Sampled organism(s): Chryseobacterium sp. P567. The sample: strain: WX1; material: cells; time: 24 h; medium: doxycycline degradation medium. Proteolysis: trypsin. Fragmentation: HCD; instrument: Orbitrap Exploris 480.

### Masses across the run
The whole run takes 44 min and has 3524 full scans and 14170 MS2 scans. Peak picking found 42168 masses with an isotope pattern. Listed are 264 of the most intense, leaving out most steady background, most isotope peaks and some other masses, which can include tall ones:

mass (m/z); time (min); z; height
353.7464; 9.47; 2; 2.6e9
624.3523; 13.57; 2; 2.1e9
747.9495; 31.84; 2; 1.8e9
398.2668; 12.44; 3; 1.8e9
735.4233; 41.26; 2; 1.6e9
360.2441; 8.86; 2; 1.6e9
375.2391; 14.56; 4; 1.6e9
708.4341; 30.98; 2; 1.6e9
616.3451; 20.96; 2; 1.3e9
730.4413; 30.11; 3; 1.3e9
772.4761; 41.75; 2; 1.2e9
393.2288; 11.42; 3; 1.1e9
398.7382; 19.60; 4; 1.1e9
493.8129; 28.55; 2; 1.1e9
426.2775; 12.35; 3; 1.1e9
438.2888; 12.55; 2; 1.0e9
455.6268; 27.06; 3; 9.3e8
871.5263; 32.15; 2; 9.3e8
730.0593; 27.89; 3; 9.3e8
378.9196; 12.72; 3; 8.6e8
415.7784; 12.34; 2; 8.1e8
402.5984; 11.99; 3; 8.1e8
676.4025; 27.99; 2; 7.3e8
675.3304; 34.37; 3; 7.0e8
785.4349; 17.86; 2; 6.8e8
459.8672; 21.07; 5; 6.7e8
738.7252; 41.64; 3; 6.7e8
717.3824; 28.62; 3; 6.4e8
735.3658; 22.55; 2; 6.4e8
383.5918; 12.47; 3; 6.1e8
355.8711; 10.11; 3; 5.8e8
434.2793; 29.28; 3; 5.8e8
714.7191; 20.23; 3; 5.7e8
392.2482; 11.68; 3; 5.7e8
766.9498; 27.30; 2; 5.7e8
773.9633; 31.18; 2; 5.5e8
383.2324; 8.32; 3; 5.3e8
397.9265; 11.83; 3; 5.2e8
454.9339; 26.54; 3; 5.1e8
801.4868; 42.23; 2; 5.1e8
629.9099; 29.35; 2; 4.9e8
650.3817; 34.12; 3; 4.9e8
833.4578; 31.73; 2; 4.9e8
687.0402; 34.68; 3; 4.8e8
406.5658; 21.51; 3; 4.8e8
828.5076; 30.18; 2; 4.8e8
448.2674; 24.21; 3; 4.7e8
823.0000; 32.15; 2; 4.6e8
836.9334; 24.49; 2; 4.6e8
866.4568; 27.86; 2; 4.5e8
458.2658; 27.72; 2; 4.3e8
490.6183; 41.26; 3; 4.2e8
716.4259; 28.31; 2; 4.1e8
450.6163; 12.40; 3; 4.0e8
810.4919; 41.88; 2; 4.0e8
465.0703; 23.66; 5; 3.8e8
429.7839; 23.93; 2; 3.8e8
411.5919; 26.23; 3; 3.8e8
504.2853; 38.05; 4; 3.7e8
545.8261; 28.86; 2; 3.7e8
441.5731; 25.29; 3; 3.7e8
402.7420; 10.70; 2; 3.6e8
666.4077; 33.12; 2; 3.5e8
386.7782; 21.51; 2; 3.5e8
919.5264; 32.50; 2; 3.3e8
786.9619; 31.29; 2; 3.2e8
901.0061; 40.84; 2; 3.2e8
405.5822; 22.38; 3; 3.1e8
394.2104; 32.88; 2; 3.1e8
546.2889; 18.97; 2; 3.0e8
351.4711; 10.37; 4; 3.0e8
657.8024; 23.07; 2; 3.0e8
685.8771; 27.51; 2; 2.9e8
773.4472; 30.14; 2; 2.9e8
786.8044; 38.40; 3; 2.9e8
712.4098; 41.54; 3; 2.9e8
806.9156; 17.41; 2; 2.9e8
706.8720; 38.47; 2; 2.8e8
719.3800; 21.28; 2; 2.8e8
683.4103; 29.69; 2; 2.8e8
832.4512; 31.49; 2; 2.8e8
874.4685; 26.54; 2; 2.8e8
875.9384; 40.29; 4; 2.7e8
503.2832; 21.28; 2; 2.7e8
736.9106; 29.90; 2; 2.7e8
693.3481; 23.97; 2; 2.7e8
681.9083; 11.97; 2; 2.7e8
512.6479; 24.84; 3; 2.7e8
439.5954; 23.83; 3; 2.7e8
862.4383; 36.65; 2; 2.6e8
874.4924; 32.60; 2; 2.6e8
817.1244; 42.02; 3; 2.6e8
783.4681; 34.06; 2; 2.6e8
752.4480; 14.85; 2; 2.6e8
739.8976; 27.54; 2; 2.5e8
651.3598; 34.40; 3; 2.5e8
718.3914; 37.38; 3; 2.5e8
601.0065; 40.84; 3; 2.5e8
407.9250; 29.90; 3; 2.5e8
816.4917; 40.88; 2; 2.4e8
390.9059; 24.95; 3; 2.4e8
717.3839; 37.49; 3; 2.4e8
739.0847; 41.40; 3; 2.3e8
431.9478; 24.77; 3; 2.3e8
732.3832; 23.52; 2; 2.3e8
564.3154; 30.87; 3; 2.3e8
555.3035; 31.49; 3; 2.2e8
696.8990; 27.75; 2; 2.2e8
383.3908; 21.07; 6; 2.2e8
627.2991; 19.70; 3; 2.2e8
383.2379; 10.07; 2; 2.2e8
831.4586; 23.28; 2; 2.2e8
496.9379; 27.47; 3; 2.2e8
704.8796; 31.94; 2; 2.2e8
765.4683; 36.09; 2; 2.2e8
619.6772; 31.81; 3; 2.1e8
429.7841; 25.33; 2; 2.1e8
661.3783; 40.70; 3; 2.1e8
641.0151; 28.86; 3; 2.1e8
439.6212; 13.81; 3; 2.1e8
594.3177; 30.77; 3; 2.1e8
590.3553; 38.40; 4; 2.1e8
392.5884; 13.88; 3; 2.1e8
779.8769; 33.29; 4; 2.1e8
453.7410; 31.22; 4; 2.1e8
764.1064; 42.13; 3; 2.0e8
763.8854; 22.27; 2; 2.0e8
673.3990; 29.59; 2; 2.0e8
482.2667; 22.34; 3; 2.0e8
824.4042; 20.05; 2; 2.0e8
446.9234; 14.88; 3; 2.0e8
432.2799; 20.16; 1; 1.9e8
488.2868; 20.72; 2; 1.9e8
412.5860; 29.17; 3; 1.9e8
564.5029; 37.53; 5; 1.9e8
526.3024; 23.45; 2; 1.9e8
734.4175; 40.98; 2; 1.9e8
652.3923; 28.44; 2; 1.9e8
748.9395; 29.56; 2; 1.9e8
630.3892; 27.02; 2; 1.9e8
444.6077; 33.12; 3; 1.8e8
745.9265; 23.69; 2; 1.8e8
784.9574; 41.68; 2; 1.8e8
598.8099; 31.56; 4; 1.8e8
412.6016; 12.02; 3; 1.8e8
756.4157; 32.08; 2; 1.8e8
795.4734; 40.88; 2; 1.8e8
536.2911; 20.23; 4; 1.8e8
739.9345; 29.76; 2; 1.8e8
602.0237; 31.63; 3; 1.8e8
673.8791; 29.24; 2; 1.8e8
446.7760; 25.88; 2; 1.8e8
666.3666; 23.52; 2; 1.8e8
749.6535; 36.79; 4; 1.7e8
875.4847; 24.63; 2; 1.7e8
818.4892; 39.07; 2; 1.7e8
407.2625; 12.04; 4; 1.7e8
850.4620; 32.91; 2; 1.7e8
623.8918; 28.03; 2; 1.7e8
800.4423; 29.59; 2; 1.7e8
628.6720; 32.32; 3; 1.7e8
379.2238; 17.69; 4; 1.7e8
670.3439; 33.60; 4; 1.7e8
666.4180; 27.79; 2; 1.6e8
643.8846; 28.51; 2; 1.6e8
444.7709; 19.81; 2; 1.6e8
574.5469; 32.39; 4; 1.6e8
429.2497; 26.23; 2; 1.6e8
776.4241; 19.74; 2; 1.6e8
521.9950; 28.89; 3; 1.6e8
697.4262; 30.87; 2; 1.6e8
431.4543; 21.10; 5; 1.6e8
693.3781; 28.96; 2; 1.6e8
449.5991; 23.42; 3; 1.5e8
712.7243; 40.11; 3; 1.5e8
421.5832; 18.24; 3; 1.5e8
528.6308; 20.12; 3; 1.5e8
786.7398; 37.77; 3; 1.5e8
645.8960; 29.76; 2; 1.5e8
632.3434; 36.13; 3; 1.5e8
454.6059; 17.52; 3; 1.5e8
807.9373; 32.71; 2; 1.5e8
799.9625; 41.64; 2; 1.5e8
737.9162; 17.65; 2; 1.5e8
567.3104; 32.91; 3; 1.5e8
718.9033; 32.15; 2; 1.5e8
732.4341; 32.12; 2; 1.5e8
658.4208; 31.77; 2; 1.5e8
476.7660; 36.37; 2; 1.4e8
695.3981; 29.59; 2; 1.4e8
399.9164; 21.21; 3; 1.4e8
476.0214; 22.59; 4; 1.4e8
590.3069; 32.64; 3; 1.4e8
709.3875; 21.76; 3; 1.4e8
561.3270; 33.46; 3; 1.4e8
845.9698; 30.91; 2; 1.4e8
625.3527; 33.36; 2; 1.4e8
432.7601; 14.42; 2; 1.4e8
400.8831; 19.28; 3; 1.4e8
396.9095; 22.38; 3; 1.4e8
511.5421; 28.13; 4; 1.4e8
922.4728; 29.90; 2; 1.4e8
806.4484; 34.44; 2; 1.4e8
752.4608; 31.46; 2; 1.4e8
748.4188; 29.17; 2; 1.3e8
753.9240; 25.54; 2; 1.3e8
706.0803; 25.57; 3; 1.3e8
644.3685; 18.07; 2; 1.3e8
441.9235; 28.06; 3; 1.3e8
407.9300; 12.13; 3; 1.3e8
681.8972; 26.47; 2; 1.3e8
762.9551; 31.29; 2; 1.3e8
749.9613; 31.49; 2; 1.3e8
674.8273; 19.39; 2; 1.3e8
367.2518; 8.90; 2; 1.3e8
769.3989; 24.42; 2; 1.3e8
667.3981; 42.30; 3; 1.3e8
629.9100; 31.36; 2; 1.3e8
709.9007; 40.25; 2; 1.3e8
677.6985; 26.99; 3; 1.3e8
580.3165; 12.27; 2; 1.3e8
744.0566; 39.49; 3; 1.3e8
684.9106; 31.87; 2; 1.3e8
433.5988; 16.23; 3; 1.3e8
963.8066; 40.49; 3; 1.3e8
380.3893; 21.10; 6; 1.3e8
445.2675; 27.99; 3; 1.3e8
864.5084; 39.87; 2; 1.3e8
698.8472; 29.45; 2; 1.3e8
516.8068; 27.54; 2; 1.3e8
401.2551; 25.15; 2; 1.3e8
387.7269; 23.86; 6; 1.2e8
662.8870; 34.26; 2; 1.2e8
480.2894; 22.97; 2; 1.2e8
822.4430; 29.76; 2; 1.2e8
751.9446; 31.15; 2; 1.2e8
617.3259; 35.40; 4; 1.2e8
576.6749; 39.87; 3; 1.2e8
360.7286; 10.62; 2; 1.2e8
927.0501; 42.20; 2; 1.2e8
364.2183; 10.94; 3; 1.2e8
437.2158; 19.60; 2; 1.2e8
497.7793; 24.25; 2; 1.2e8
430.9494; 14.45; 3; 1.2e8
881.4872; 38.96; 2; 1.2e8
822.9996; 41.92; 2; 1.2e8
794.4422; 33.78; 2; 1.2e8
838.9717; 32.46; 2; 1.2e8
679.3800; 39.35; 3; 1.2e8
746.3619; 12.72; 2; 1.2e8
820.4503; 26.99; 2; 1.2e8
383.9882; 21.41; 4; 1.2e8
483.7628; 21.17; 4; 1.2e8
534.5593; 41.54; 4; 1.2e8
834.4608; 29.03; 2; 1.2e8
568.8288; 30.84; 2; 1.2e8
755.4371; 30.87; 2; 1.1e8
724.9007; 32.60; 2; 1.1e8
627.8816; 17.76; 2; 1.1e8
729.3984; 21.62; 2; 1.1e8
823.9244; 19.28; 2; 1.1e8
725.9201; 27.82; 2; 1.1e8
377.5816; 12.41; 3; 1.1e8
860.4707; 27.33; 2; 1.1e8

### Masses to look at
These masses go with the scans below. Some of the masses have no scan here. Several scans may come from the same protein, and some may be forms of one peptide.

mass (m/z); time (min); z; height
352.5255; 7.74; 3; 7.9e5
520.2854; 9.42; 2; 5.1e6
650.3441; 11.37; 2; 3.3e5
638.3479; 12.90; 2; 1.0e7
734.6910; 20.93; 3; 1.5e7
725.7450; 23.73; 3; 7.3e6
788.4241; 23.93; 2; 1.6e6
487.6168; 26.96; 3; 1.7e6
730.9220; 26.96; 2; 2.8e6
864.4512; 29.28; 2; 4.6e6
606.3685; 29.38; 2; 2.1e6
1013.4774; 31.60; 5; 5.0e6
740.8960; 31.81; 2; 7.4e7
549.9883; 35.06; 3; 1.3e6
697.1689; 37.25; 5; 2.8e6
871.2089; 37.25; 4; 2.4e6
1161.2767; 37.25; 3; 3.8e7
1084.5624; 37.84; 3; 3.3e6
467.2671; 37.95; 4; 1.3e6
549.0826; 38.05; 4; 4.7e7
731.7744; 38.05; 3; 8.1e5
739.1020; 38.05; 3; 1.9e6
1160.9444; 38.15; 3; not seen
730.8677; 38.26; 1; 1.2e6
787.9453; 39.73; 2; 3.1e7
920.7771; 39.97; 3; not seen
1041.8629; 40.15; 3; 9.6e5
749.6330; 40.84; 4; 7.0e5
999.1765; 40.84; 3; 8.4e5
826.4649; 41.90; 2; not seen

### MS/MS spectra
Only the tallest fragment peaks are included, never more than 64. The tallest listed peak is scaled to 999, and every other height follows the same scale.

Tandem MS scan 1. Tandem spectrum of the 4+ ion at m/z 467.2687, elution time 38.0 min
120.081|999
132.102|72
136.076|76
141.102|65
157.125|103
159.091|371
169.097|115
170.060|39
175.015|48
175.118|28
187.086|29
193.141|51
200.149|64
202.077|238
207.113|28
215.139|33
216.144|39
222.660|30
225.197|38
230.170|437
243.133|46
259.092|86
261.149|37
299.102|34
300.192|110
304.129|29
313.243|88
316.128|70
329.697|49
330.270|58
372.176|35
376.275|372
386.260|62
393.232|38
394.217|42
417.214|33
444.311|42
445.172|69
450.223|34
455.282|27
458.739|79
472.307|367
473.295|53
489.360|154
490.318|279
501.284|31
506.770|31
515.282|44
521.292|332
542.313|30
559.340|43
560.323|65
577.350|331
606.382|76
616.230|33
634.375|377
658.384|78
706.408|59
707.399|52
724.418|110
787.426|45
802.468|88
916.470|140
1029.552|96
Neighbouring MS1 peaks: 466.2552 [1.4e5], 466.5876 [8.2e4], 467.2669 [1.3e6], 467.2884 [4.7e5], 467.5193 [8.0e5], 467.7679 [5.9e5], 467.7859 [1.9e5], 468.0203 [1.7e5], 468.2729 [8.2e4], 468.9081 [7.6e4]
Fragment annotation:
120.08: F immonium
159.09: W immonium
215.14: internal EL-CO
230.17: cleaved tag
243.13: internal EL
259.09: internal EE
316.13: internal WE
329.70: b3²⁺
372.18: internal EEL
376.28: y1
394.22: b4²⁺
444.31: a2
445.17: internal WEE
450.22: b5-NH3²⁺
455.28: b2-NH3
458.74: b5²⁺
472.31: b2
473.30: y2-NH3
490.32: y2
506.77: b6-NH3²⁺
515.28: b6²⁺
559.34: y3-H2O
560.32: y3-NH3
577.35: y3
658.38: b3
706.41: y4-H2O
724.42: y4
787.43: b4
916.47: b5
1029.55: b6
Top hit: NK(+229.16)WEELIFSNK(+229.16)
Probability correct: 0.99

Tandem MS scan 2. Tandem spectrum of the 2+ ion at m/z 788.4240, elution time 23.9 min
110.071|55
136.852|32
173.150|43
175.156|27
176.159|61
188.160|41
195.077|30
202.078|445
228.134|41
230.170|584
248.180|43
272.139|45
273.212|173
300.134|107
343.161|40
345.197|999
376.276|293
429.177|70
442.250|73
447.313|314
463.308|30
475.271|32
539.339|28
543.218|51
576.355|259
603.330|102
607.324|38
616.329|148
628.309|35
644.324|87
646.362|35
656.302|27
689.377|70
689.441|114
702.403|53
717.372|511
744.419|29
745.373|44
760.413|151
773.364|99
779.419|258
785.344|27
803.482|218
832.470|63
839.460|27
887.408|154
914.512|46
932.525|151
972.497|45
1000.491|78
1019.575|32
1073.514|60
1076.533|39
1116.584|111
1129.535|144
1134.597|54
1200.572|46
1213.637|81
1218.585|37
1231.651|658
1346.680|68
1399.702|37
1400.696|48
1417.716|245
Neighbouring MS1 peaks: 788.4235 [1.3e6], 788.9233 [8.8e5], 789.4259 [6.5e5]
Fragment annotation:
228.13: internal NI
230.17: cleaved tag
272.14: internal PW(+15.99)-CO
300.13: internal PW(+15.99)
345.20: b1
376.28: y1
429.18: internal PW(+15.99)E
442.25: b2
447.31: y2
543.22: internal PW(+15.99)EN
576.36: y3
607.32: y8-H2O²⁺
616.33: y8²⁺
644.32: b3
656.30: internal PW(+15.99)ENI
689.44: y4
745.37: a4
773.36: b4
779.42: p-H2O²⁺
785.34: internal PW(+15.99)ENIE
803.48: y5
887.41: b5
914.51: y6-H2O
932.53: y6
972.50: a6
1000.49: b6
1116.58: y7-H2O
1129.54: b7
1134.60: y7
1200.57: b8
1213.64: y8-H2O
1231.65: y8
Top hit: (+229.16)-DPW(+15.99)ENIEAK(+229.16)
Probability correct: 0.90

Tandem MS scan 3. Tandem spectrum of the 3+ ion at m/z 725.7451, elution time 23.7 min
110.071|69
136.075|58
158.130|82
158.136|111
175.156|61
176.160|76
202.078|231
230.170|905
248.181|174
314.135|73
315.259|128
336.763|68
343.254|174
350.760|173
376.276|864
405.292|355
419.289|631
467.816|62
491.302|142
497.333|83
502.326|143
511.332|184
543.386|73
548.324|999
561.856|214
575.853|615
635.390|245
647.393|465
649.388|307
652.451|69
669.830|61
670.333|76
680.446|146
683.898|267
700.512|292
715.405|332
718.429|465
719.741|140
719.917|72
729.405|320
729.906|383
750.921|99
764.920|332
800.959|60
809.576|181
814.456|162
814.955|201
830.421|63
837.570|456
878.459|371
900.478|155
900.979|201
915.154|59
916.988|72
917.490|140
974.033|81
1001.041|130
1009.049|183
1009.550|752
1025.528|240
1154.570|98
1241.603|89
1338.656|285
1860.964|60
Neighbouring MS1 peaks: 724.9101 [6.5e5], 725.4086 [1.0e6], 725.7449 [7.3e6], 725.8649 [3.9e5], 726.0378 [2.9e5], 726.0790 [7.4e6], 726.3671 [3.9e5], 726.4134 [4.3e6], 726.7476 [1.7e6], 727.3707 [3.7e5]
Fragment annotation:
110.07: H immonium
230.17: cleaved tag
314.14: internal PSE
315.26: a1
343.25: b1
350.76: b2²⁺
376.28: y1
419.29: b3²⁺
467.82: b4²⁺
491.30: y2
502.33: b5-H2O²⁺
511.33: b5²⁺
548.32: y3
575.85: b6²⁺
647.39: y4
649.39: b7²⁺
669.83: y10²⁺
670.33: y10²⁺ 13C
700.51: b2
718.43: y5
719.74: p-H2O³⁺
729.41: b8²⁺
729.91: b8²⁺ 13C
764.92: b9²⁺
809.58: a3
814.46: b10²⁺
814.96: b10²⁺ 13C
837.57: b3
878.46: y6
900.48: b12²⁺
900.98: b12²⁺ 13C
916.99: y12²⁺
917.49: y12²⁺ 13C
1025.53: y7
1154.57: y8
1241.60: y9
1338.66: y10
Top hit: (+229.16)-IK(+229.16)HPSEFC(+57.02)AVGDK(+229.16)
Probability correct: 0.99

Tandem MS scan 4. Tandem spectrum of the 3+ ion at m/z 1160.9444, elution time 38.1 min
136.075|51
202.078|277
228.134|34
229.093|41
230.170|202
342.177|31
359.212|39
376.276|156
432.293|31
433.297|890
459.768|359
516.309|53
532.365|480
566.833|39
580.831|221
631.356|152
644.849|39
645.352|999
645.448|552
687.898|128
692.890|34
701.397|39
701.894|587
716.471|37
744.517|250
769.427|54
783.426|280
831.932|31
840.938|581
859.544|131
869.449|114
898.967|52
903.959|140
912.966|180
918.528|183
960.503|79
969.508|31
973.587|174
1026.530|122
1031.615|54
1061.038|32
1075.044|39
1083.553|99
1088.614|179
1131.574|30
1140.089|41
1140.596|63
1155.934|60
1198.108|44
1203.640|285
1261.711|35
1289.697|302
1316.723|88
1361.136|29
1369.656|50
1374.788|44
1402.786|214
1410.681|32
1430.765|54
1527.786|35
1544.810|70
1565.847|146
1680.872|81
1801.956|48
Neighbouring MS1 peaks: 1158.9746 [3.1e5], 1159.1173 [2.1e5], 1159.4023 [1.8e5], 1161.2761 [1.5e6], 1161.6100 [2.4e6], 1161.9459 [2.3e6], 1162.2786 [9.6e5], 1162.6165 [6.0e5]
Fragment annotation:
136.08: Y immonium
228.13: internal LN
229.09: internal NN
230.17: cleaved tag
342.18: internal LNN
359.21: b1
376.28: y1
433.30: y2
459.77: b4²⁺
516.31: b5²⁺
532.37: y3
580.83: b6²⁺
645.35: b7²⁺
645.45: y4
692.89: b8-H2O²⁺
701.89: b8²⁺
716.47: b2
744.52: y5
783.43: b9²⁺
831.93: b10-NH3²⁺
859.54: y6
903.96: b12-NH3²⁺
918.53: b4
960.50: b13-NH3²⁺
973.59: y7
1031.62: b5
1088.61: y8
1203.64: y9
1261.71: a7
1289.70: b7
1316.72: y10
1374.79: a8
1402.79: b8
1430.77: y11
1527.79: y12-NH3
1544.81: y12
1565.85: b9
1801.96: y15
Top hit: (+229.16)-EK(+229.16)SDLEEIYNGSLNNLDDNDVLVGK(+229.16)
Probability correct: 0.99

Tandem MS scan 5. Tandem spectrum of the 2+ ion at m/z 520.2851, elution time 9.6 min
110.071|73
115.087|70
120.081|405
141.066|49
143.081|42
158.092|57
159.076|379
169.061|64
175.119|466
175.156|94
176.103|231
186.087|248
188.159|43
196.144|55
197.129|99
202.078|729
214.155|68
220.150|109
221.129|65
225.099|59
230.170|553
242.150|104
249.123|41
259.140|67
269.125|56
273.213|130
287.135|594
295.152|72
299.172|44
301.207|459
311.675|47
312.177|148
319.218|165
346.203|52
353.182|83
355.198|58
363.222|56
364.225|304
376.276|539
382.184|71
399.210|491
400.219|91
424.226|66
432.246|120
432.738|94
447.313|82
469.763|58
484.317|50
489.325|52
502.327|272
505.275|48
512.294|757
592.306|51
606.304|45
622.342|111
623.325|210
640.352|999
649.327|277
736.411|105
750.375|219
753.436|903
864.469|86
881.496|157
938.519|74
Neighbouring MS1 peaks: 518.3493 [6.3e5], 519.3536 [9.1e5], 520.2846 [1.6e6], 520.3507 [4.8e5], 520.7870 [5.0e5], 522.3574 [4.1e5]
Fragment annotation:
110.07: H immonium
141.07: b2-H2O
158.09: y1-NH3
159.08: b2
175.12: y1
186.09: internal GQ
214.16: internal QL-CO
225.10: internal SH
242.15: internal QL
259.14: a3
269.13: b3-H2O
287.14: b3
295.15: y2-NH3
299.17: internal GQL
311.68: y5-H2O²⁺
312.18: y2
382.18: y3-NH3
399.21: y3
400.22: b4
424.23: b8-H2O²⁺
432.25: y7-H2O²⁺
432.74: y7-NH3²⁺
469.76: y8²⁺
512.29: y4
622.34: y5-H2O
623.33: y5-NH3
640.35: y5
736.41: y6-NH3
753.44: y6
864.47: y7-NH3
881.50: y7
938.52: y8
Top hit: TGQLQLSHR
Probability correct: 0.99

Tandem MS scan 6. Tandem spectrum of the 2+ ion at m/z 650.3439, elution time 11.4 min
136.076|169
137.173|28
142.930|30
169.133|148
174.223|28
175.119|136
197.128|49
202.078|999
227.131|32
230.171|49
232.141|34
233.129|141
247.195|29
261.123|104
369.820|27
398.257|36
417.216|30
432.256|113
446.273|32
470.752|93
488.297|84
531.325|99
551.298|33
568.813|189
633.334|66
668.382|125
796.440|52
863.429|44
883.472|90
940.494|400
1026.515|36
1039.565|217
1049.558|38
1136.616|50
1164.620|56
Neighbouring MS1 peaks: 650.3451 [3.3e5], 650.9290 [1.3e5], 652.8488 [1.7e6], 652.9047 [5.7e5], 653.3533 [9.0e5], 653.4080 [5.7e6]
Fragment annotation:
136.08: Y immonium
169.13: internal PV-CO
175.12: y1
197.13: internal PV
233.13: a2
261.12: b2
417.22: b4
432.26: y4
470.75: y9²⁺
531.33: y5
568.81: y11²⁺
668.38: y6
796.44: y7
883.47: y8
940.49: y9
1039.57: y10
1136.62: y11
Top hit: YPVGSQHVGTVR
Probability correct: 0.99

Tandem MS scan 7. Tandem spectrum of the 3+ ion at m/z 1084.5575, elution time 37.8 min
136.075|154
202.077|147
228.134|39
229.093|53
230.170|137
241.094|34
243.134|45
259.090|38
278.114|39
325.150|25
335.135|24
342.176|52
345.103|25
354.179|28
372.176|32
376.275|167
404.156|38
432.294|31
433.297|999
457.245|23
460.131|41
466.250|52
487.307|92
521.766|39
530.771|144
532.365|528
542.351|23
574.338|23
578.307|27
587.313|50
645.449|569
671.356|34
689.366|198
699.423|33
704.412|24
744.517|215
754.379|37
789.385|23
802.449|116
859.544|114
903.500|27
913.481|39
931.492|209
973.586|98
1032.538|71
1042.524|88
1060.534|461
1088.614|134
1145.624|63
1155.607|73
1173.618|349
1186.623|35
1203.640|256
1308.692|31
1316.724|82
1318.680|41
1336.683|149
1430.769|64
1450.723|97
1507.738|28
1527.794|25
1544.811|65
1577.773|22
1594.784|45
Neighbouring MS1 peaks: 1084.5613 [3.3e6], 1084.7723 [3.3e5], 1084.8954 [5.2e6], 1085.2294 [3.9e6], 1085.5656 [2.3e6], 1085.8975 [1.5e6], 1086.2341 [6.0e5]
Compared with scan 4, the neutral mass is about 229.16 Da lighter. Shared peaks include that scan's y5, y6, y7, y8, y9, y10, y11 and y12. Shifted by that mass, divided by the ion's charge: that scan's b2 to 487.31, b4 to 689.37, b5 to 802.45, b6²⁺ to 466.25, b7 to 1060.53.
Fragment annotation:
136.08: Y immonium
228.13: internal LN
229.09: internal NN
230.17: cleaved tag
243.13: internal LE
259.09: internal EE
278.11: internal YN
335.14: internal YNG
342.18: internal LNN
345.10: internal DDN
372.18: internal LEE
376.28: y1
433.30: y2
457.25: b6-H2O²⁺
460.13: internal DDND
466.25: b6²⁺
487.31: b2
521.77: b7-H2O²⁺
530.77: b7²⁺
532.37: y3
574.34: b3
578.31: b8-H2O²⁺
587.31: b8²⁺
645.45: y4
671.36: b4-H2O
689.37: b4
744.52: y5
754.38: b11²⁺
789.39: b12-NH3²⁺
802.45: b5
859.54: y6
903.50: a6
913.48: b6-H2O
931.49: b6
973.59: y7
1032.54: a7
1042.52: b7-H2O
1060.53: b7
1088.61: y8
1145.62: a8
1155.61: b8-H2O
1173.62: b8
1186.62: y9-NH3
1203.64: y9
1308.69: a9
1316.72: y10
1318.68: b9-H2O
1336.68: b9
1430.77: y11
1450.72: b10
1507.74: b11
1527.79: y12-NH3
1544.81: y12
1594.78: b12
Top hit: EK(+229.16)SDLEEIYNGSLNNLDDNDVLVGK(+229.16)
Probability correct: 0.95

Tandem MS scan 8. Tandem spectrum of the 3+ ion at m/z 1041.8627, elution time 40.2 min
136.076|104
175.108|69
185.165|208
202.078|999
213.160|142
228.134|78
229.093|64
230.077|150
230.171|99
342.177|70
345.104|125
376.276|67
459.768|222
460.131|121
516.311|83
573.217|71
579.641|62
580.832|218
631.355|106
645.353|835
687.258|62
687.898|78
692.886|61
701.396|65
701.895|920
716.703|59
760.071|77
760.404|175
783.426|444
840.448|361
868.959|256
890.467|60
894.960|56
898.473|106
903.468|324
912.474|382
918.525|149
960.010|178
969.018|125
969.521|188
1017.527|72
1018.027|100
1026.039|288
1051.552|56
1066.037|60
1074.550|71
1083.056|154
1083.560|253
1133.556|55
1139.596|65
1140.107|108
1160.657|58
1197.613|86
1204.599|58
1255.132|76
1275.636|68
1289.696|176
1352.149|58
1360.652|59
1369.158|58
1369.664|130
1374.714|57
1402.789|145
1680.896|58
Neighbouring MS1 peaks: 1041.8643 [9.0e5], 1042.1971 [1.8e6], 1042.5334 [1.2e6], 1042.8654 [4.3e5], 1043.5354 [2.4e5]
Against scan 4, the neutral mass is about 357.25 Da lighter. Recurring here: that scan's b4²⁺, b5²⁺, b6²⁺, b7, b7²⁺, b8, b8²⁺ and b9²⁺.
Fragment annotation:
136.08: Y immonium
175.11: y2
185.17: internal VL-CO
213.16: internal VL
228.13: internal LN
229.09: internal NN
230.08: internal DN
230.17: cleaved tag
342.18: internal LNN
345.10: internal DDN
459.77: b4²⁺
460.13: internal DDND
516.31: b5²⁺
580.83: b6²⁺
645.35: b7²⁺
692.89: b8-H2O²⁺
701.90: b8²⁺
783.43: b9²⁺
840.45: b10²⁺
868.96: b11²⁺
903.47: b12-H2O²⁺
912.47: b12²⁺
918.53: b4
960.01: b13-H2O²⁺
969.02: b13²⁺
969.52: b13²⁺ 13C
1017.53: b14-NH3²⁺
1018.03: b14-NH3²⁺ 13C
1026.04: b14²⁺
1074.55: b15-NH3²⁺
1083.06: b15²⁺
1083.56: b15²⁺ 13C
1139.60: b16²⁺
1140.11: b16²⁺ 13C
1160.66: b6
1289.70: b7
1360.65: b20-NH3²⁺
1369.16: b20²⁺
1369.66: y13-H2O
1402.79: b8
Top hit: (+229.16)-EK(+229.16)SDLEEIYNGSLNNLDDNDVLVG
Probability correct: 0.99

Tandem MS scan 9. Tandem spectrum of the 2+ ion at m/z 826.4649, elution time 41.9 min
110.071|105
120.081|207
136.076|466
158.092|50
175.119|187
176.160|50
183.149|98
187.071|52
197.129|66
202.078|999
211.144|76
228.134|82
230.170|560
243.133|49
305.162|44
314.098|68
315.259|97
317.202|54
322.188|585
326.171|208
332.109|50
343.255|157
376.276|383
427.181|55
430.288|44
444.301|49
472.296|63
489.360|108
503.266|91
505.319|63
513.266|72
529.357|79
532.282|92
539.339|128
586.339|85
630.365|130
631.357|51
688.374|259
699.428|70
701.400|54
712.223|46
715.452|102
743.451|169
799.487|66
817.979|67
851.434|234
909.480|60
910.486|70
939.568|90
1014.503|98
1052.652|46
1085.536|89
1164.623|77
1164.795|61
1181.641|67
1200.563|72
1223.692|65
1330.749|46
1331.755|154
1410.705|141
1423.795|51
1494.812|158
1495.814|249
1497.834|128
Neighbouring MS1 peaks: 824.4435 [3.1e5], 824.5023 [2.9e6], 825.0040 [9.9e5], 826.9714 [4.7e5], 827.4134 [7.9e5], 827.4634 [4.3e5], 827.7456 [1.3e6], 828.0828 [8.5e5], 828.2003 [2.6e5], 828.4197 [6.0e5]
Fragment annotation:
120.08: F immonium
136.08: Y immonium
158.09: y1-NH3
175.12: y1
230.17: cleaved tag
305.16: y2-NH3
315.26: a1
322.19: y2
343.26: b1
444.30: a2
472.30: b2
503.27: y8-NH3²⁺
630.37: b4
715.45: a5
743.45: b5
909.48: y7
939.57: b7
1052.65: b8
1330.75: b10
Top hit: (+229.16)-IETGLPVIYDFR
Probability correct: 0.50
Competing matches: (+229.16)-LETGLPVIYDFR - 0.50

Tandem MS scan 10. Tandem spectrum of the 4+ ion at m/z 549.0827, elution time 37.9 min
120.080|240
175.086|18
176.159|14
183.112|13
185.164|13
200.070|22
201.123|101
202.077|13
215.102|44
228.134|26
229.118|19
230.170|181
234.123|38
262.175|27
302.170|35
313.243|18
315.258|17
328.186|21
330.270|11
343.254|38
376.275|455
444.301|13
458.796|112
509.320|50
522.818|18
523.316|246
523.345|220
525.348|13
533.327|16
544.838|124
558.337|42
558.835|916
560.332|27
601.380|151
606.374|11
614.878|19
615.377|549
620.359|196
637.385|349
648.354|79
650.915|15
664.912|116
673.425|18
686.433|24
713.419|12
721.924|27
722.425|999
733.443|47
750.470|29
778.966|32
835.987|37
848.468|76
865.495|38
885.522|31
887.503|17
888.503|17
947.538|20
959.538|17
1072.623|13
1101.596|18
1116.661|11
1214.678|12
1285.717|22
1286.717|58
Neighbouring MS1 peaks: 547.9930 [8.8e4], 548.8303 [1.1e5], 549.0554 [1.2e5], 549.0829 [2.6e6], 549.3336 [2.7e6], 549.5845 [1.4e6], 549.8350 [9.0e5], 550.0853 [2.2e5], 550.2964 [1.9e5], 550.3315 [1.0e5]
Fragment annotation:
120.08: F immonium
201.12: internal DI-CO
215.10: internal VD
228.13: internal IN
229.12: internal DI
230.17: cleaved tag
262.18: y2²⁺
315.26: a1
328.19: internal IVD
343.25: b1
376.28: y1
444.30: b2
458.80: b4²⁺
523.32: b5²⁺
523.35: y2
558.84: b6²⁺
606.37: b7-H2O²⁺
615.38: b7²⁺
620.36: y3-NH3
637.39: y3
664.91: b8²⁺
713.42: b9-H2O²⁺
722.43: b9²⁺
733.44: y4-NH3
750.47: y4
778.97: b10²⁺
835.99: b11²⁺
848.47: y5-NH3
865.50: y5
947.54: y6-NH3
1116.66: b6
Top hit: (+229.16)-LTDK(+229.16)EAIVDINFK(+229.16)
Probability correct: 0.99

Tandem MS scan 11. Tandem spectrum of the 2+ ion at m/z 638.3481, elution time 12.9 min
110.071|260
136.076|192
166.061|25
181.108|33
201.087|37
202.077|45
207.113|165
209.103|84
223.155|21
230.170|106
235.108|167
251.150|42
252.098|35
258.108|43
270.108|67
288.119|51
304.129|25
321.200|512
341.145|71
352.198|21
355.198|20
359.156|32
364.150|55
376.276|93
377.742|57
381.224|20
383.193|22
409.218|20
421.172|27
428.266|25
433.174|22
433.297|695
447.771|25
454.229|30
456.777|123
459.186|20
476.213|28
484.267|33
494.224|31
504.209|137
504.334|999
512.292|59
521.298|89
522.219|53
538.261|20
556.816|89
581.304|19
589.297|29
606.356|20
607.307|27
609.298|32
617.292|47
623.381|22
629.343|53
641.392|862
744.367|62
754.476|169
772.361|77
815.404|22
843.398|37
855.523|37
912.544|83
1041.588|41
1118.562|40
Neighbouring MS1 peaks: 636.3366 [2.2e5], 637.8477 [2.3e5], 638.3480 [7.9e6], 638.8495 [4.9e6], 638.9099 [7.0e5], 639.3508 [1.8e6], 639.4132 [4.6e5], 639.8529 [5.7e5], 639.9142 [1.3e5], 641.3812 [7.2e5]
Fragment annotation:
110.07: H immonium
136.08: Y immonium
181.11: internal HA-CO
201.09: internal AE
207.11: a2
209.10: internal HA
223.16: internal IH-CO
230.17: cleaved tag
235.11: b2
251.15: internal IH
258.11: internal AEG
270.11: internal EGT-H2O
288.12: internal EGT
352.20: internal TIH
359.16: internal AEGT
364.15: b3
376.28: y1
377.74: y5²⁺
409.22: internal GTIH
421.17: b4
428.27: y6²⁺
433.30: y2
447.77: y7-H2O²⁺
456.78: y7²⁺
494.22: a5
504.21: b5-H2O
504.33: y3
512.29: y8-H2O²⁺
521.30: y8²⁺
522.22: b5
556.82: y9²⁺
617.29: b6-H2O
623.38: y4-H2O
629.34: p-H2O²⁺
641.39: y4
744.37: a7
754.48: y5
772.36: b7
815.40: a8
843.40: b8
855.52: y6
912.54: y7
1041.59: y8
Top hit: YAEGTIHAGK(+229.16)
Probability correct: 0.99

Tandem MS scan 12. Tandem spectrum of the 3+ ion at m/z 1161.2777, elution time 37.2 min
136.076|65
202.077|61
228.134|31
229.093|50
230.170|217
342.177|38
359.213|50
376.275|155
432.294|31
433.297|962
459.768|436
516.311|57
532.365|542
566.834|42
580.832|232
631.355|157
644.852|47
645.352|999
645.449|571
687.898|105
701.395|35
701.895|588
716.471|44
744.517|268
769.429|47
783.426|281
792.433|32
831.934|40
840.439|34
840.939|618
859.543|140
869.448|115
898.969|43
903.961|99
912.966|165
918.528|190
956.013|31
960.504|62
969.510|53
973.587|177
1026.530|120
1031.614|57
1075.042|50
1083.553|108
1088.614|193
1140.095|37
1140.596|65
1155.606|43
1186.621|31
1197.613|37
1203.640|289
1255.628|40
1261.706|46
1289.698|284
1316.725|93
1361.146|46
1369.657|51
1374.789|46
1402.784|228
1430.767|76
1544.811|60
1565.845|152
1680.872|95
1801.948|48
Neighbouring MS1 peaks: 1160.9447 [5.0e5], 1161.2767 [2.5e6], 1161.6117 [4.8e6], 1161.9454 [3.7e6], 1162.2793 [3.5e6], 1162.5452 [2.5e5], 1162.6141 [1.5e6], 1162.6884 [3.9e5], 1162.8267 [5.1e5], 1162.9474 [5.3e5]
Relative to scan 4, the neutral mass is about 1.00 Da heavier. Recurring here: that scan's y6, y7, y8, y9, y10, y11, y12 and y15.
Fragment annotation:
136.08: Y immonium
228.13: internal LN
229.09: internal NN
230.17: cleaved tag
342.18: internal LNN
359.21: b1
376.28: y1
433.30: y2
459.77: b4²⁺
516.31: b5²⁺
532.37: y3
580.83: b6²⁺
645.35: b7²⁺
645.45: y4
701.90: b8²⁺
716.47: b2
744.52: y5
783.43: b9²⁺
831.93: b10-H2O²⁺
840.94: b10²⁺
859.54: y6
869.45: b11²⁺
903.96: b12-H2O²⁺
912.97: b12²⁺
918.53: b4
960.50: b13-H2O²⁺
969.51: b13²⁺
973.59: y7
1026.53: b14²⁺
1031.61: b5
1075.04: b15-NH3²⁺
1083.55: b15²⁺
1088.61: y8
1140.10: b16²⁺
1140.60: b16²⁺ 13C
1155.61: p-NH3³⁺
1186.62: y9-NH3
1197.61: b17²⁺
1203.64: y9
1261.71: a7
1289.70: b7
1316.73: y10
1361.15: b20-NH3²⁺
1369.66: b20²⁺
1374.79: a8
1402.78: b8
1430.77: y11
1544.81: y12
1565.85: b9
1680.87: b10
1801.95: y15
Top hit: (+229.16)-EK(+229.16)SDLEEIYN(+0.98)GSLNNLDDNDVLVGK(+229.16)
Probability correct: 0.99

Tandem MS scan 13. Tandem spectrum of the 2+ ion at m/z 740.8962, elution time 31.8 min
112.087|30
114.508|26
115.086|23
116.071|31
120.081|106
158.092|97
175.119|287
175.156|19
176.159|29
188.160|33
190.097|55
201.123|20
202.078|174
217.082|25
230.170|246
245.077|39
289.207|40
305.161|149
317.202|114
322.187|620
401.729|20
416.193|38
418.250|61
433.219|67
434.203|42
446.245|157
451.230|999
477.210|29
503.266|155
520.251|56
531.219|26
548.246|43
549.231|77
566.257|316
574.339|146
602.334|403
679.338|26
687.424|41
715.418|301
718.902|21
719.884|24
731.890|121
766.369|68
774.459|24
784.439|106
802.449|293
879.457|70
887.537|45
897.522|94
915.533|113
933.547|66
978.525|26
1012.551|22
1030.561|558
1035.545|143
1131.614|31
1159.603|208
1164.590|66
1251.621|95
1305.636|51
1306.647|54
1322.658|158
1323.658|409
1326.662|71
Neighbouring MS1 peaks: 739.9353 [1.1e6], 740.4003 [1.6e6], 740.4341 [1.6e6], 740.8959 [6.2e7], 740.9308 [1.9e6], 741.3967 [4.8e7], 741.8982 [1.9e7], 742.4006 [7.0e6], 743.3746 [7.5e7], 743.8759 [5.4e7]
Fragment annotation:
112.09: R-NH3 immonium
120.08: F immonium
158.09: y1-NH3
175.12: y1
201.12: internal IS
217.08: internal N(+0.98)E-CO
230.17: cleaved tag
245.08: internal N(+0.98)E
289.21: a1
305.16: y2-NH3
317.20: b1
322.19: y2
418.25: a2
433.22: y3-H2O
434.20: y3-NH3
446.25: b2
451.23: y3
503.27: b3
548.25: y4-H2O
549.23: y4-NH3
566.26: y4
574.34: a4
602.33: b4
679.34: y5
687.42: a5
715.42: b5
731.89: p-H2O²⁺
766.37: y6
774.46: a6
784.44: b6-H2O
802.45: b6
879.46: y7
887.54: a7
897.52: b7-H2O
915.53: b7
978.53: y8
1012.55: b8-H2O
1030.56: b8
1035.55: y9
1131.61: a9
1159.60: b9
1164.59: y10
Top hit: (+229.16)-SEGVISLN(+0.98)EFR
Probability correct: 0.99

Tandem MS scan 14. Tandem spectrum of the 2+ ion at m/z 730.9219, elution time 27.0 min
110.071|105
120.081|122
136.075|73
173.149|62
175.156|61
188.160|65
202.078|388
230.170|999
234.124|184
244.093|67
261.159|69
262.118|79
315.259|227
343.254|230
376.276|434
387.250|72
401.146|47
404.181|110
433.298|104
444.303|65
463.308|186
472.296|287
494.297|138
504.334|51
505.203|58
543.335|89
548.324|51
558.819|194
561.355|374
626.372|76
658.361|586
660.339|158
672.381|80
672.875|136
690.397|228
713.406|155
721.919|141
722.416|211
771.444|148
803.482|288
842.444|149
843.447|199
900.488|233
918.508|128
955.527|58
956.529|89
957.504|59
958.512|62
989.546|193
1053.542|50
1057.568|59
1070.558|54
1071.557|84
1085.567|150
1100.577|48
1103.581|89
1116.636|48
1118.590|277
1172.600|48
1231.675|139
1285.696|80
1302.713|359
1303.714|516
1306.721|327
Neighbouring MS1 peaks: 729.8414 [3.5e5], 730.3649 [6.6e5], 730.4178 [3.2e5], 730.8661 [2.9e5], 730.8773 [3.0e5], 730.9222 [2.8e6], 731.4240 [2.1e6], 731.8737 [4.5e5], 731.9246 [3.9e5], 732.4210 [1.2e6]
Fragment annotation:
230.17: cleaved tag
315.26: a1
343.25: b1
376.28: y1
444.30: a2
472.30: b2
504.33: y2
543.34: b3
561.36: y3
658.36: b4
672.38: y4-H2O
690.40: y4
721.92: p-H2O²⁺
722.42: p-H2O²⁺ 13C
771.44: b5
803.48: y5
900.49: b6
918.51: y6
957.50: b7
958.51: b7 13C
989.55: y7
1057.57: a8
1085.57: b8
1100.58: y8-H2O
1118.59: y8
Top hit: (+229.16)-IEADIEGQK(+229.16)
Probability correct: 0.99

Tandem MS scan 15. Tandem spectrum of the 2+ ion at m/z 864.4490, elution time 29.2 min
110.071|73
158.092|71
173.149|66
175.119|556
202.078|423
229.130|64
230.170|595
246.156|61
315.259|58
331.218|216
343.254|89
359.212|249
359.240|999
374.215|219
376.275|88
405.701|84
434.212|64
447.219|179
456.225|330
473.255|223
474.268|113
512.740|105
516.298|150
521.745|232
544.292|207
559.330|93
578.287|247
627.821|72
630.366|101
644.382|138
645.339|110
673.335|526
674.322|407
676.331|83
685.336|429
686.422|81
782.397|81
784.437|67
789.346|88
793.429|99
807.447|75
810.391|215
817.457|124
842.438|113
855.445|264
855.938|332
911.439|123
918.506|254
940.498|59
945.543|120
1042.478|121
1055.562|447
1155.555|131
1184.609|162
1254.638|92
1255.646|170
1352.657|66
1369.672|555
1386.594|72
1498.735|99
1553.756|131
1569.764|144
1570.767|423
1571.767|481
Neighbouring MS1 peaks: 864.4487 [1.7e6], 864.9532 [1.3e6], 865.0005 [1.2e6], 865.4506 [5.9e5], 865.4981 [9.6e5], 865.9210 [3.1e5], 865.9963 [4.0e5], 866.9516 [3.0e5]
Fragment annotation:
110.07: H immonium
158.09: y1-NH3
175.12: y1
229.13: y2-NH3
230.17: cleaved tag
246.16: y2
331.22: a1
359.21: b1
359.24: y3
447.22: b6-H2O²⁺
456.23: b6²⁺
473.26: b2
474.27: y4
512.74: b7-H2O²⁺
516.30: a3
521.75: b7²⁺
544.29: b3
578.29: b8²⁺
627.82: b9²⁺
645.34: a4
673.34: b4
676.33: b10-H2O²⁺
685.34: b10²⁺
686.42: y6
782.40: a5
810.39: b5
817.46: y7
855.45: p-H2O²⁺
855.94: p-NH3²⁺
911.44: b6
918.51: y8
1042.48: b7
1055.56: y9
1155.56: b8
1184.61: y10
1254.64: b9
1255.65: y11
1369.67: b10
Top hit: (+229.16)-ENAEHTMLVDLAR
Probability correct: 0.99

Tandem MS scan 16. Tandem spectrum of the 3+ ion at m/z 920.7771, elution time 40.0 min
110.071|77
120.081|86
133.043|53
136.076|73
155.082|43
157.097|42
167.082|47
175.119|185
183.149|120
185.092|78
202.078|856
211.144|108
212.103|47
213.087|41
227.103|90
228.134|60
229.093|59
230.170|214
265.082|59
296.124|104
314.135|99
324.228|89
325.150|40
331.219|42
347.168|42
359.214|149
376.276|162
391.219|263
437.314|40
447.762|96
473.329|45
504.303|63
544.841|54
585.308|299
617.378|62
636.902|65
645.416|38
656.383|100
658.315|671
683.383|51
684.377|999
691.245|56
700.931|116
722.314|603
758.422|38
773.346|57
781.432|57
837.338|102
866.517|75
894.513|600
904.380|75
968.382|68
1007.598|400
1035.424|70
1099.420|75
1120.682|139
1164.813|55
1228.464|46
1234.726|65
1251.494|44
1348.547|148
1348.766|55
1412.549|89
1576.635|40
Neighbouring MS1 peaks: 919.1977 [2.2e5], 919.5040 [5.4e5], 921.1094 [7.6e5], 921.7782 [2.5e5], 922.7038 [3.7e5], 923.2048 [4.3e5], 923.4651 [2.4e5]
Fragment annotation:
157.10: internal PS-CO
167.08: internal PS-H2O
175.12: y1
183.15: internal PI-CO
185.09: internal PS
211.14: internal PI
212.10: internal NP
213.09: internal DP
227.10: internal PE
228.13: internal IN
229.09: internal NN
230.17: cleaved tag
296.12: internal PSE-H2O
314.14: internal PSE
324.23: internal PIL
331.22: a1
359.21: b1
437.31: internal PILI
585.31: b3
656.38: a4
658.32: y6-CH4SO
684.38: b4
691.25: internal PSEMMD
722.31: y6
773.35: y7-CH4SO
781.43: b5
837.34: y7
866.52: a6
894.51: b6
904.38: y8-CH4SO
968.38: y8
1007.60: b7
1035.42: y9-CH4SO
1099.42: y9
1120.68: b8
1228.46: y10
1234.73: b9
1251.49: y11-CH4SO
1348.55: y12-CH4SO
1348.77: b10
1412.55: y12
1576.64: y14-CH4SO
Top hit: (+229.16)-EPEVPILINNPSEMMDPSTM(+15.99)DR
Probability correct: 0.99

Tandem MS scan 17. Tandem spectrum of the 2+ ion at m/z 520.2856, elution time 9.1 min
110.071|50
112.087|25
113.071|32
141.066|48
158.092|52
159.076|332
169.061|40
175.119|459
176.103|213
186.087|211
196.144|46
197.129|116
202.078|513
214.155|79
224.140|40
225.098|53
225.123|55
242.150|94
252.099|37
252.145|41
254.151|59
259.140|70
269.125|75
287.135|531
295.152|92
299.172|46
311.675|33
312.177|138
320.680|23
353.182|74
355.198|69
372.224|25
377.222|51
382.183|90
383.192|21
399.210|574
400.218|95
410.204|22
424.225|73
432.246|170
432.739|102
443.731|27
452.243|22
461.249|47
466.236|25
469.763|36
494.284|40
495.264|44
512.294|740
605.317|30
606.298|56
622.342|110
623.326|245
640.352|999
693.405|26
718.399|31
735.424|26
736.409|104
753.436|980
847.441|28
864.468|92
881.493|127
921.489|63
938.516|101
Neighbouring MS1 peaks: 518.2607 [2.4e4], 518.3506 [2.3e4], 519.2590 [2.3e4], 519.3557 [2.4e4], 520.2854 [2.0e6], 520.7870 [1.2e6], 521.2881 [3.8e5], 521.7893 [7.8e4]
Same precursor as scan 5. Shared peaks include that scan's y2, y3, y4, y5, y6, y7, y8 and y8²⁺.
Fragment annotation:
110.07: H immonium
112.09: R-NH3 immonium
141.07: b2-H2O
158.09: y1-NH3
159.08: b2
175.12: y1
186.09: internal GQ
214.16: internal QL-CO
225.10: internal SH
242.15: internal QL
259.14: a3
269.13: b3-H2O
287.14: b3
295.15: y2-NH3
299.17: internal GQL
311.68: y5-H2O²⁺
312.18: y2
320.68: y5²⁺
372.22: a4
377.22: y6²⁺
382.18: y3-NH3
383.19: b4-NH3
399.21: y3
400.22: b4
424.23: b8-H2O²⁺
432.25: y7-H2O²⁺
432.74: y7-NH3²⁺
461.25: y8-NH3²⁺
469.76: y8²⁺
494.28: y4-H2O
495.26: y4-NH3
512.29: y4
622.34: y5-H2O
623.33: y5-NH3
640.35: y5
735.42: y6-H2O
736.41: y6-NH3
753.44: y6
847.44: b8-H2O
864.47: y7-NH3
881.49: y7
921.49: y8-NH3
938.52: y8
Top hit: TGQLQLSHR
Probability correct: 0.99

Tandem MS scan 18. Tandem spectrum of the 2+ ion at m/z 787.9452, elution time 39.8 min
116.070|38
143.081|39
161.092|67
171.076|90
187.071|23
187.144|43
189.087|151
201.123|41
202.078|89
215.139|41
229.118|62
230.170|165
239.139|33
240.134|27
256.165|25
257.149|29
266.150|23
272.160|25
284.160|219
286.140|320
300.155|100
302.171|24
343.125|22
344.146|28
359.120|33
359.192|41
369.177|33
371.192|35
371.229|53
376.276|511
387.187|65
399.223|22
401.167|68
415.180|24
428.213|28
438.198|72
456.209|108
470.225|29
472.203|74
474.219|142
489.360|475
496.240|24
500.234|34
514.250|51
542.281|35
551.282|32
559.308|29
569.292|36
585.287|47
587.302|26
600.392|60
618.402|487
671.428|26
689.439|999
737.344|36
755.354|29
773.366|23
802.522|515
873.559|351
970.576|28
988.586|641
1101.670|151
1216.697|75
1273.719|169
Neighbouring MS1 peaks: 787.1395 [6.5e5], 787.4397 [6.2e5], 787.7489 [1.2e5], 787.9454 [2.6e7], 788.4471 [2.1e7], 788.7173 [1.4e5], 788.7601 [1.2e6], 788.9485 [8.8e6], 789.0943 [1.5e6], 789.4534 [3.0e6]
Fragment annotation:
161.09: a2
171.08: b2-H2O
187.07: internal DA
187.14: internal TL-CO
189.09: b2
201.12: internal DI-CO
215.14: internal TL
229.12: internal DI
230.17: cleaved tag
256.17: internal ALA
272.16: internal TLG
284.16: b3-H2O
286.14: internal LGD
300.16: internal IDA
302.17: b3
344.15: internal DID
359.19: b4
371.19: internal DALA
376.28: y1
387.19: internal TLGD
399.22: internal LGDI
401.17: internal GDID
415.18: internal DIDA
456.21: b5-H2O
474.22: b5
489.36: y2
559.31: a6
569.29: b6-H2O
587.30: b6
600.39: y3-H2O
618.40: y3
671.43: y4-H2O
689.44: y4
755.35: b8-H2O
773.37: b8
802.52: y5
873.56: y6
970.58: y7-H2O
988.59: y7
1101.67: y8
1216.70: y9
1273.72: y10
Top hit: STLGDIDALAELK(+229.16)
Probability correct: 0.99

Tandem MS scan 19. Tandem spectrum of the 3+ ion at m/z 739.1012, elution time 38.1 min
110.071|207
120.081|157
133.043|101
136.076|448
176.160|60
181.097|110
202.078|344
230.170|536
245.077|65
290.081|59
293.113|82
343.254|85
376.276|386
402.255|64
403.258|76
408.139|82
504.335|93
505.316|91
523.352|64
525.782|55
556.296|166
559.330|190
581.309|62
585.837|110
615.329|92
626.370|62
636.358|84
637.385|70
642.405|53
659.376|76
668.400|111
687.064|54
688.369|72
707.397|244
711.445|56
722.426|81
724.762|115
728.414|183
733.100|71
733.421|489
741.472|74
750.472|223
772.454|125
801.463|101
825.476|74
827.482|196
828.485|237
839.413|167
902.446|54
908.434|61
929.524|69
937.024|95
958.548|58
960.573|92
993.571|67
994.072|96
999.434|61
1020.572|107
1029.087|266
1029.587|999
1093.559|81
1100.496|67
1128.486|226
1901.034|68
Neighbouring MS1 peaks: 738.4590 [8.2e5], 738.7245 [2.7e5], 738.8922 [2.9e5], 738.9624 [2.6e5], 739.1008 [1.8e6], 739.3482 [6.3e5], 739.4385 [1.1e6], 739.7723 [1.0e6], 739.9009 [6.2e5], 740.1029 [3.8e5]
Against scan 10, this peptide measures about 21.98 Da heavier. Recurring here: that scan's b1, y1, y2, y3 and y4. Moved by the same mass, divided by the ion's charge: scan 10's b9²⁺ to 733.42.
Fragment annotation:
120.08: F immonium
230.17: cleaved tag
343.25: b1
376.28: y1
523.35: y2
559.33: b3
585.84: y8²⁺
637.39: y3
733.10: p-H2O³⁺
733.42: b9²⁺
750.47: y4
937.02: y12²⁺
Top hit: (+229.16)-LTDK(+229.16)EAIVDINFK(+229.16) with a sodium ion in place of a proton (+21.982 Da); the site is not settled
Probability correct: 0.90

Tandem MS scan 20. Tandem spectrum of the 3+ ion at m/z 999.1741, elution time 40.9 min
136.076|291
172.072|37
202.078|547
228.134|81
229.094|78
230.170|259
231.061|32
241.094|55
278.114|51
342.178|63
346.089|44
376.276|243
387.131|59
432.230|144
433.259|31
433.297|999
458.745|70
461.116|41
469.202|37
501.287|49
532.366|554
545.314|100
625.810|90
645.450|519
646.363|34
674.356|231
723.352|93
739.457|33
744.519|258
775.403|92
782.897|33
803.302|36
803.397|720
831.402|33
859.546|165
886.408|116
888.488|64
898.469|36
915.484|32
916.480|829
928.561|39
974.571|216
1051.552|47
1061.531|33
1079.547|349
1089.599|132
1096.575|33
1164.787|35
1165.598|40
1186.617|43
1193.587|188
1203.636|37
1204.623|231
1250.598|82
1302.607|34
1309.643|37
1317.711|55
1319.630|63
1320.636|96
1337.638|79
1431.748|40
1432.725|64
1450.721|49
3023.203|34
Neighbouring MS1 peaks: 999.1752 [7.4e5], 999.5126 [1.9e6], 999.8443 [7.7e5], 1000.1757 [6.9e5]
Compared with scan 12, the neutral mass is about 486.31 Da lighter. The peaks in common include that scan's y1, y2, y3, y4, y5 and y6. Shifted by that mass: scan 12's b5 to 545.31 (b3 here), b7 to 803.40 (b5 here), b8 to 916.48 (b6 here), b9 to 1079.55 (b7 here).
Fragment annotation:
136.08: Y immonium
172.07: internal NG
228.13: internal LN
229.09: internal NN
230.17: cleaved tag
231.06: internal DD
278.11: internal YN
342.18: internal LNN
346.09: internal DDN(+0.98)
376.28: y1
432.23: b2
433.30: y2
461.12: internal DDN(+0.98)D
532.37: y3
545.31: b3
645.45: y4
646.36: a4
674.36: b4
744.52: y5
775.40: a5
803.40: b5
859.55: y6
888.49: a6
898.47: b6-H2O
916.48: b6
974.57: y7
1051.55: a7
1061.53: b7-H2O
1079.55: b7
1089.60: y8
1165.60: a8
1186.62: y9-H2O
1193.59: b8
1204.62: y9
1309.64: a10
1317.71: y10
1319.63: b10-H2O
1320.64: b10-H2O 13C
1337.64: b10
1431.75: y11
1432.73: b11-H2O
1450.72: b11
Top hit: (+229.16)-SDLEEIYNGSLNNLDDN(+0.98)DVLVGK(+229.16)
Probability correct: 0.99

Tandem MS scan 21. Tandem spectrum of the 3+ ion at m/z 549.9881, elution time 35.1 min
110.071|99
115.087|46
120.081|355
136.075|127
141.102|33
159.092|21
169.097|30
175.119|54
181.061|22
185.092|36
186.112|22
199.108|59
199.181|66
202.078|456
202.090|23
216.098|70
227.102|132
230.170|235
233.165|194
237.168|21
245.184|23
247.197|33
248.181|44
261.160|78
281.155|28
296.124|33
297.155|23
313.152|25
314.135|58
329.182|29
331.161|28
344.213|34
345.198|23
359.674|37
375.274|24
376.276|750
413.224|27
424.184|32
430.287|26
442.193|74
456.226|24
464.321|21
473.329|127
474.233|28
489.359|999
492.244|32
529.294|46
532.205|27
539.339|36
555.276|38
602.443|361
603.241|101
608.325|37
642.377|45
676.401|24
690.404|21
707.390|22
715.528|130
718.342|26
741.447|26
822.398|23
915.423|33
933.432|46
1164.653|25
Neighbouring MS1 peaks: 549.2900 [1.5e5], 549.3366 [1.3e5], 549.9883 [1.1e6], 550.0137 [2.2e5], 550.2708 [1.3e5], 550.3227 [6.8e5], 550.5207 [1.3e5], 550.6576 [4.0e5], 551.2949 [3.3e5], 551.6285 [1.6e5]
Fragment annotation:
120.08: F immonium
185.09: internal SP
199.11: internal PE-CO
216.10: internal SQ
227.10: internal PE
230.17: cleaved tag
233.17: a2
245.18: y2²⁺
261.16: b2
296.12: internal SPE-H2O
314.14: internal SPE
329.18: internal SQL
376.28: y1
442.19: internal PESQ
474.23: b5-H2O
489.36: y2
492.24: b5
555.28: internal PESQL
602.44: y3
715.53: y4
718.34: b7
915.42: b9-H2O
933.43: b9
Top hit: LFGSSPESQLIIK(+229.16)
Probability correct: 0.99

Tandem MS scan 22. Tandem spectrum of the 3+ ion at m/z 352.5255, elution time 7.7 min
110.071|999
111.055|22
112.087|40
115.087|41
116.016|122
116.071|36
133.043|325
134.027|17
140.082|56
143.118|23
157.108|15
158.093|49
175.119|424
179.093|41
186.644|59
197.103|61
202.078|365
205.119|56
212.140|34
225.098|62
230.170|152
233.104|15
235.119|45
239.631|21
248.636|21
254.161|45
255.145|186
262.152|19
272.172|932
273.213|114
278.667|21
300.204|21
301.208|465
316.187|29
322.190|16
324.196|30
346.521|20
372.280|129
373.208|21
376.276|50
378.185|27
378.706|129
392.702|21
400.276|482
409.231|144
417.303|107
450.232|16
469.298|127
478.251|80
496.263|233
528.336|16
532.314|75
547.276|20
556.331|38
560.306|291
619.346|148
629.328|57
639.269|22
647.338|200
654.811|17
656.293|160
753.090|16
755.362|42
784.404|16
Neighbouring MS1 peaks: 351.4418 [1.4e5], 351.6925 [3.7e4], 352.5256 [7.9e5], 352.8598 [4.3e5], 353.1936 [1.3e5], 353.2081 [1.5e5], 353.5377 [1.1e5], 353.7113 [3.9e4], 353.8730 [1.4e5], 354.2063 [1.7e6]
Fragment annotation:
110.07: H immonium
112.09: R-NH3 immonium
133.04: C(cam) immonium
157.11: y1-H2O
158.09: y1-NH3
175.12: y1
197.10: internal SH-CO
205.12: y3²⁺
225.10: internal SH
230.17: cleaved tag
235.12: internal HP
239.63: y4-H2O²⁺
248.64: y4²⁺
254.16: y2-H2O
255.15: y2-NH3
272.17: y2
273.21: a1
301.21: b1
346.52: p-H2O³⁺
372.28: a2
378.19: y6²⁺
392.70: b5²⁺
400.28: b2
409.23: y3
478.25: y4-H2O
496.26: y4
532.31: a3
560.31: b3
619.35: a4
629.33: b4-H2O
639.27: y5-NH3
647.34: b4
656.29: y5
755.36: y6
784.40: b5
Top hit: (+229.16)-AVC(+57.02)SHPR
Probability correct: 0.99

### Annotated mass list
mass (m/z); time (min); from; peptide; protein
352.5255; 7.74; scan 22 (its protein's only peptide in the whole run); (+229.16)-AVC(+57.02)SHPR; Isopentenyl-diphosphate delta-isomerase (A0AAD0YZT2) (rests on one peptide)
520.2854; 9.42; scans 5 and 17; TGQLQLSHR; Small ribosomal subunit protein bS1 (A0A0N1KSP9)
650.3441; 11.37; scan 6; YPVGSQHVGTVR; Small ribosomal subunit protein bS1 (A0A0N1KSP9)
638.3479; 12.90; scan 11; YAEGTIHAGK(+229.16); Small ribosomal subunit protein bS1 (A0A0N1KSP9)
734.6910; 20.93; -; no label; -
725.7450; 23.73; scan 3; (+229.16)-IK(+229.16)HPSEFC(+57.02)AVGDK(+229.16); Small ribosomal subunit protein bS1 (A0A0N1KSP9)
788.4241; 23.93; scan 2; (+229.16)-DPW(+15.99)ENIEAK(+229.16); Small ribosomal subunit protein bS1 (A0A0N1KSP9)
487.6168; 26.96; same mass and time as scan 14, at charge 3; (+229.16)-IEADIEGQK(+229.16); Small ribosomal subunit protein bS1 (A0A0N1KSP9)
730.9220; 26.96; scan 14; (+229.16)-IEADIEGQK(+229.16); Small ribosomal subunit protein bS1 (A0A0N1KSP9)
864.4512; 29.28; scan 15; (+229.16)-ENAEHTMLVDLAR; Anthranilate synthase component 1 (A0A411DLS6)
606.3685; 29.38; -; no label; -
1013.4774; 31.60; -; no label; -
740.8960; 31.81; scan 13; (+229.16)-SEGVISLN(+0.98)EFR; Small ribosomal subunit protein bS1 (A0A0N1KSP9)
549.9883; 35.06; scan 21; LFGSSPESQLIIK(+229.16); Anthranilate synthase component 1 (A0A411DLS6)
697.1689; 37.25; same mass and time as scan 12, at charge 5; (+229.16)-EK(+229.16)SDLEEIYN(+0.98)GSLNNLDDNDVLVGK(+229.16); Small ribosomal subunit protein bS1 (A0A0N1KSP9)
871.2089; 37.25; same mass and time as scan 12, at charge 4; (+229.16)-EK(+229.16)SDLEEIYN(+0.98)GSLNNLDDNDVLVGK(+229.16); Small ribosomal subunit protein bS1 (A0A0N1KSP9)
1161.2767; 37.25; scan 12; (+229.16)-EK(+229.16)SDLEEIYN(+0.98)GSLNNLDDNDVLVGK(+229.16); Small ribosomal subunit protein bS1 (A0A0N1KSP9)
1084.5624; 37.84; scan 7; EK(+229.16)SDLEEIYNGSLNNLDDNDVLVGK(+229.16); Small ribosomal subunit protein bS1 (A0A0N1KSP9)
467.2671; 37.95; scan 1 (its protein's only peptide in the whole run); NK(+229.16)WEELIFSNK(+229.16); TROVE domain-containing protein (A0AAD0YVD6) (rests on one peptide)
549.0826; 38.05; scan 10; (+229.16)-LTDK(+229.16)EAIVDINFK(+229.16); Small ribosomal subunit protein bS1 (A0A0N1KSP9)
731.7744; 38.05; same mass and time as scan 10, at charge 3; (+229.16)-LTDK(+229.16)EAIVDINFK(+229.16); Small ribosomal subunit protein bS1 (A0A0N1KSP9)
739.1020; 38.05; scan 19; (+229.16)-LTDK(+229.16)EAIVDINFK(+229.16), carrying a sodium ion in place of a proton (+21.982 Da) at an undetermined site; Small ribosomal subunit protein bS1 (A0A0N1KSP9)
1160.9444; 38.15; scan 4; (+229.16)-EK(+229.16)SDLEEIYNGSLNNLDDNDVLVGK(+229.16); Small ribosomal subunit protein bS1 (A0A0N1KSP9)
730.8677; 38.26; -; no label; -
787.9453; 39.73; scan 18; STLGDIDALAELK(+229.16); Small ribosomal subunit protein bS1 (A0A0N1KSP9)
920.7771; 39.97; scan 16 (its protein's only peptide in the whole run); (+229.16)-EPEVPILINNPSEMMDPSTM(+15.99)DR; lepA (rests on one peptide)
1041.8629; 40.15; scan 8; (+229.16)-EK(+229.16)SDLEEIYNGSLNNLDDNDVLVG; Small ribosomal subunit protein bS1 (A0A0N1KSP9)
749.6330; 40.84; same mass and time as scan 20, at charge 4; (+229.16)-SDLEEIYNGSLNNLDDN(+0.98)DVLVGK(+229.16); Small ribosomal subunit protein bS1 (A0A0N1KSP9)
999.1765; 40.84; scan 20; (+229.16)-SDLEEIYNGSLNNLDDN(+0.98)DVLVGK(+229.16); Small ribosomal subunit protein bS1 (A0A0N1KSP9)
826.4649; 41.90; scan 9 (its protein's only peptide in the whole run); (+229.16)-IETGLPVIYDFR (I or L uncertain); Anhydro-N-acetylmuramic acid kinase (A0A411DIV2) (rests on one peptide)

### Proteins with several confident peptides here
- Scans 2, 3, 4, 5, 6, 7, 8, 10, 11, 12, 13, 14, 17, 18, 19 and 20: 12 peptides of Small ribosomal subunit protein bS1 (AOB46_04880, A0A0N1KSP9, Chryseobacterium indologenes). These scans cover residues 37-61, 65-88, 110-118, 205-213, 383-403, 433-445, 479-488 and 577-589 of its 596 residues.
- Scans 15 and 21: 2 peptides of Anthranilate synthase component 1 (EU348_09005, A0A411DLS6, Chryseobacterium indologenes). These scans cover residues 268-280 and 315-327 of its 474 residues.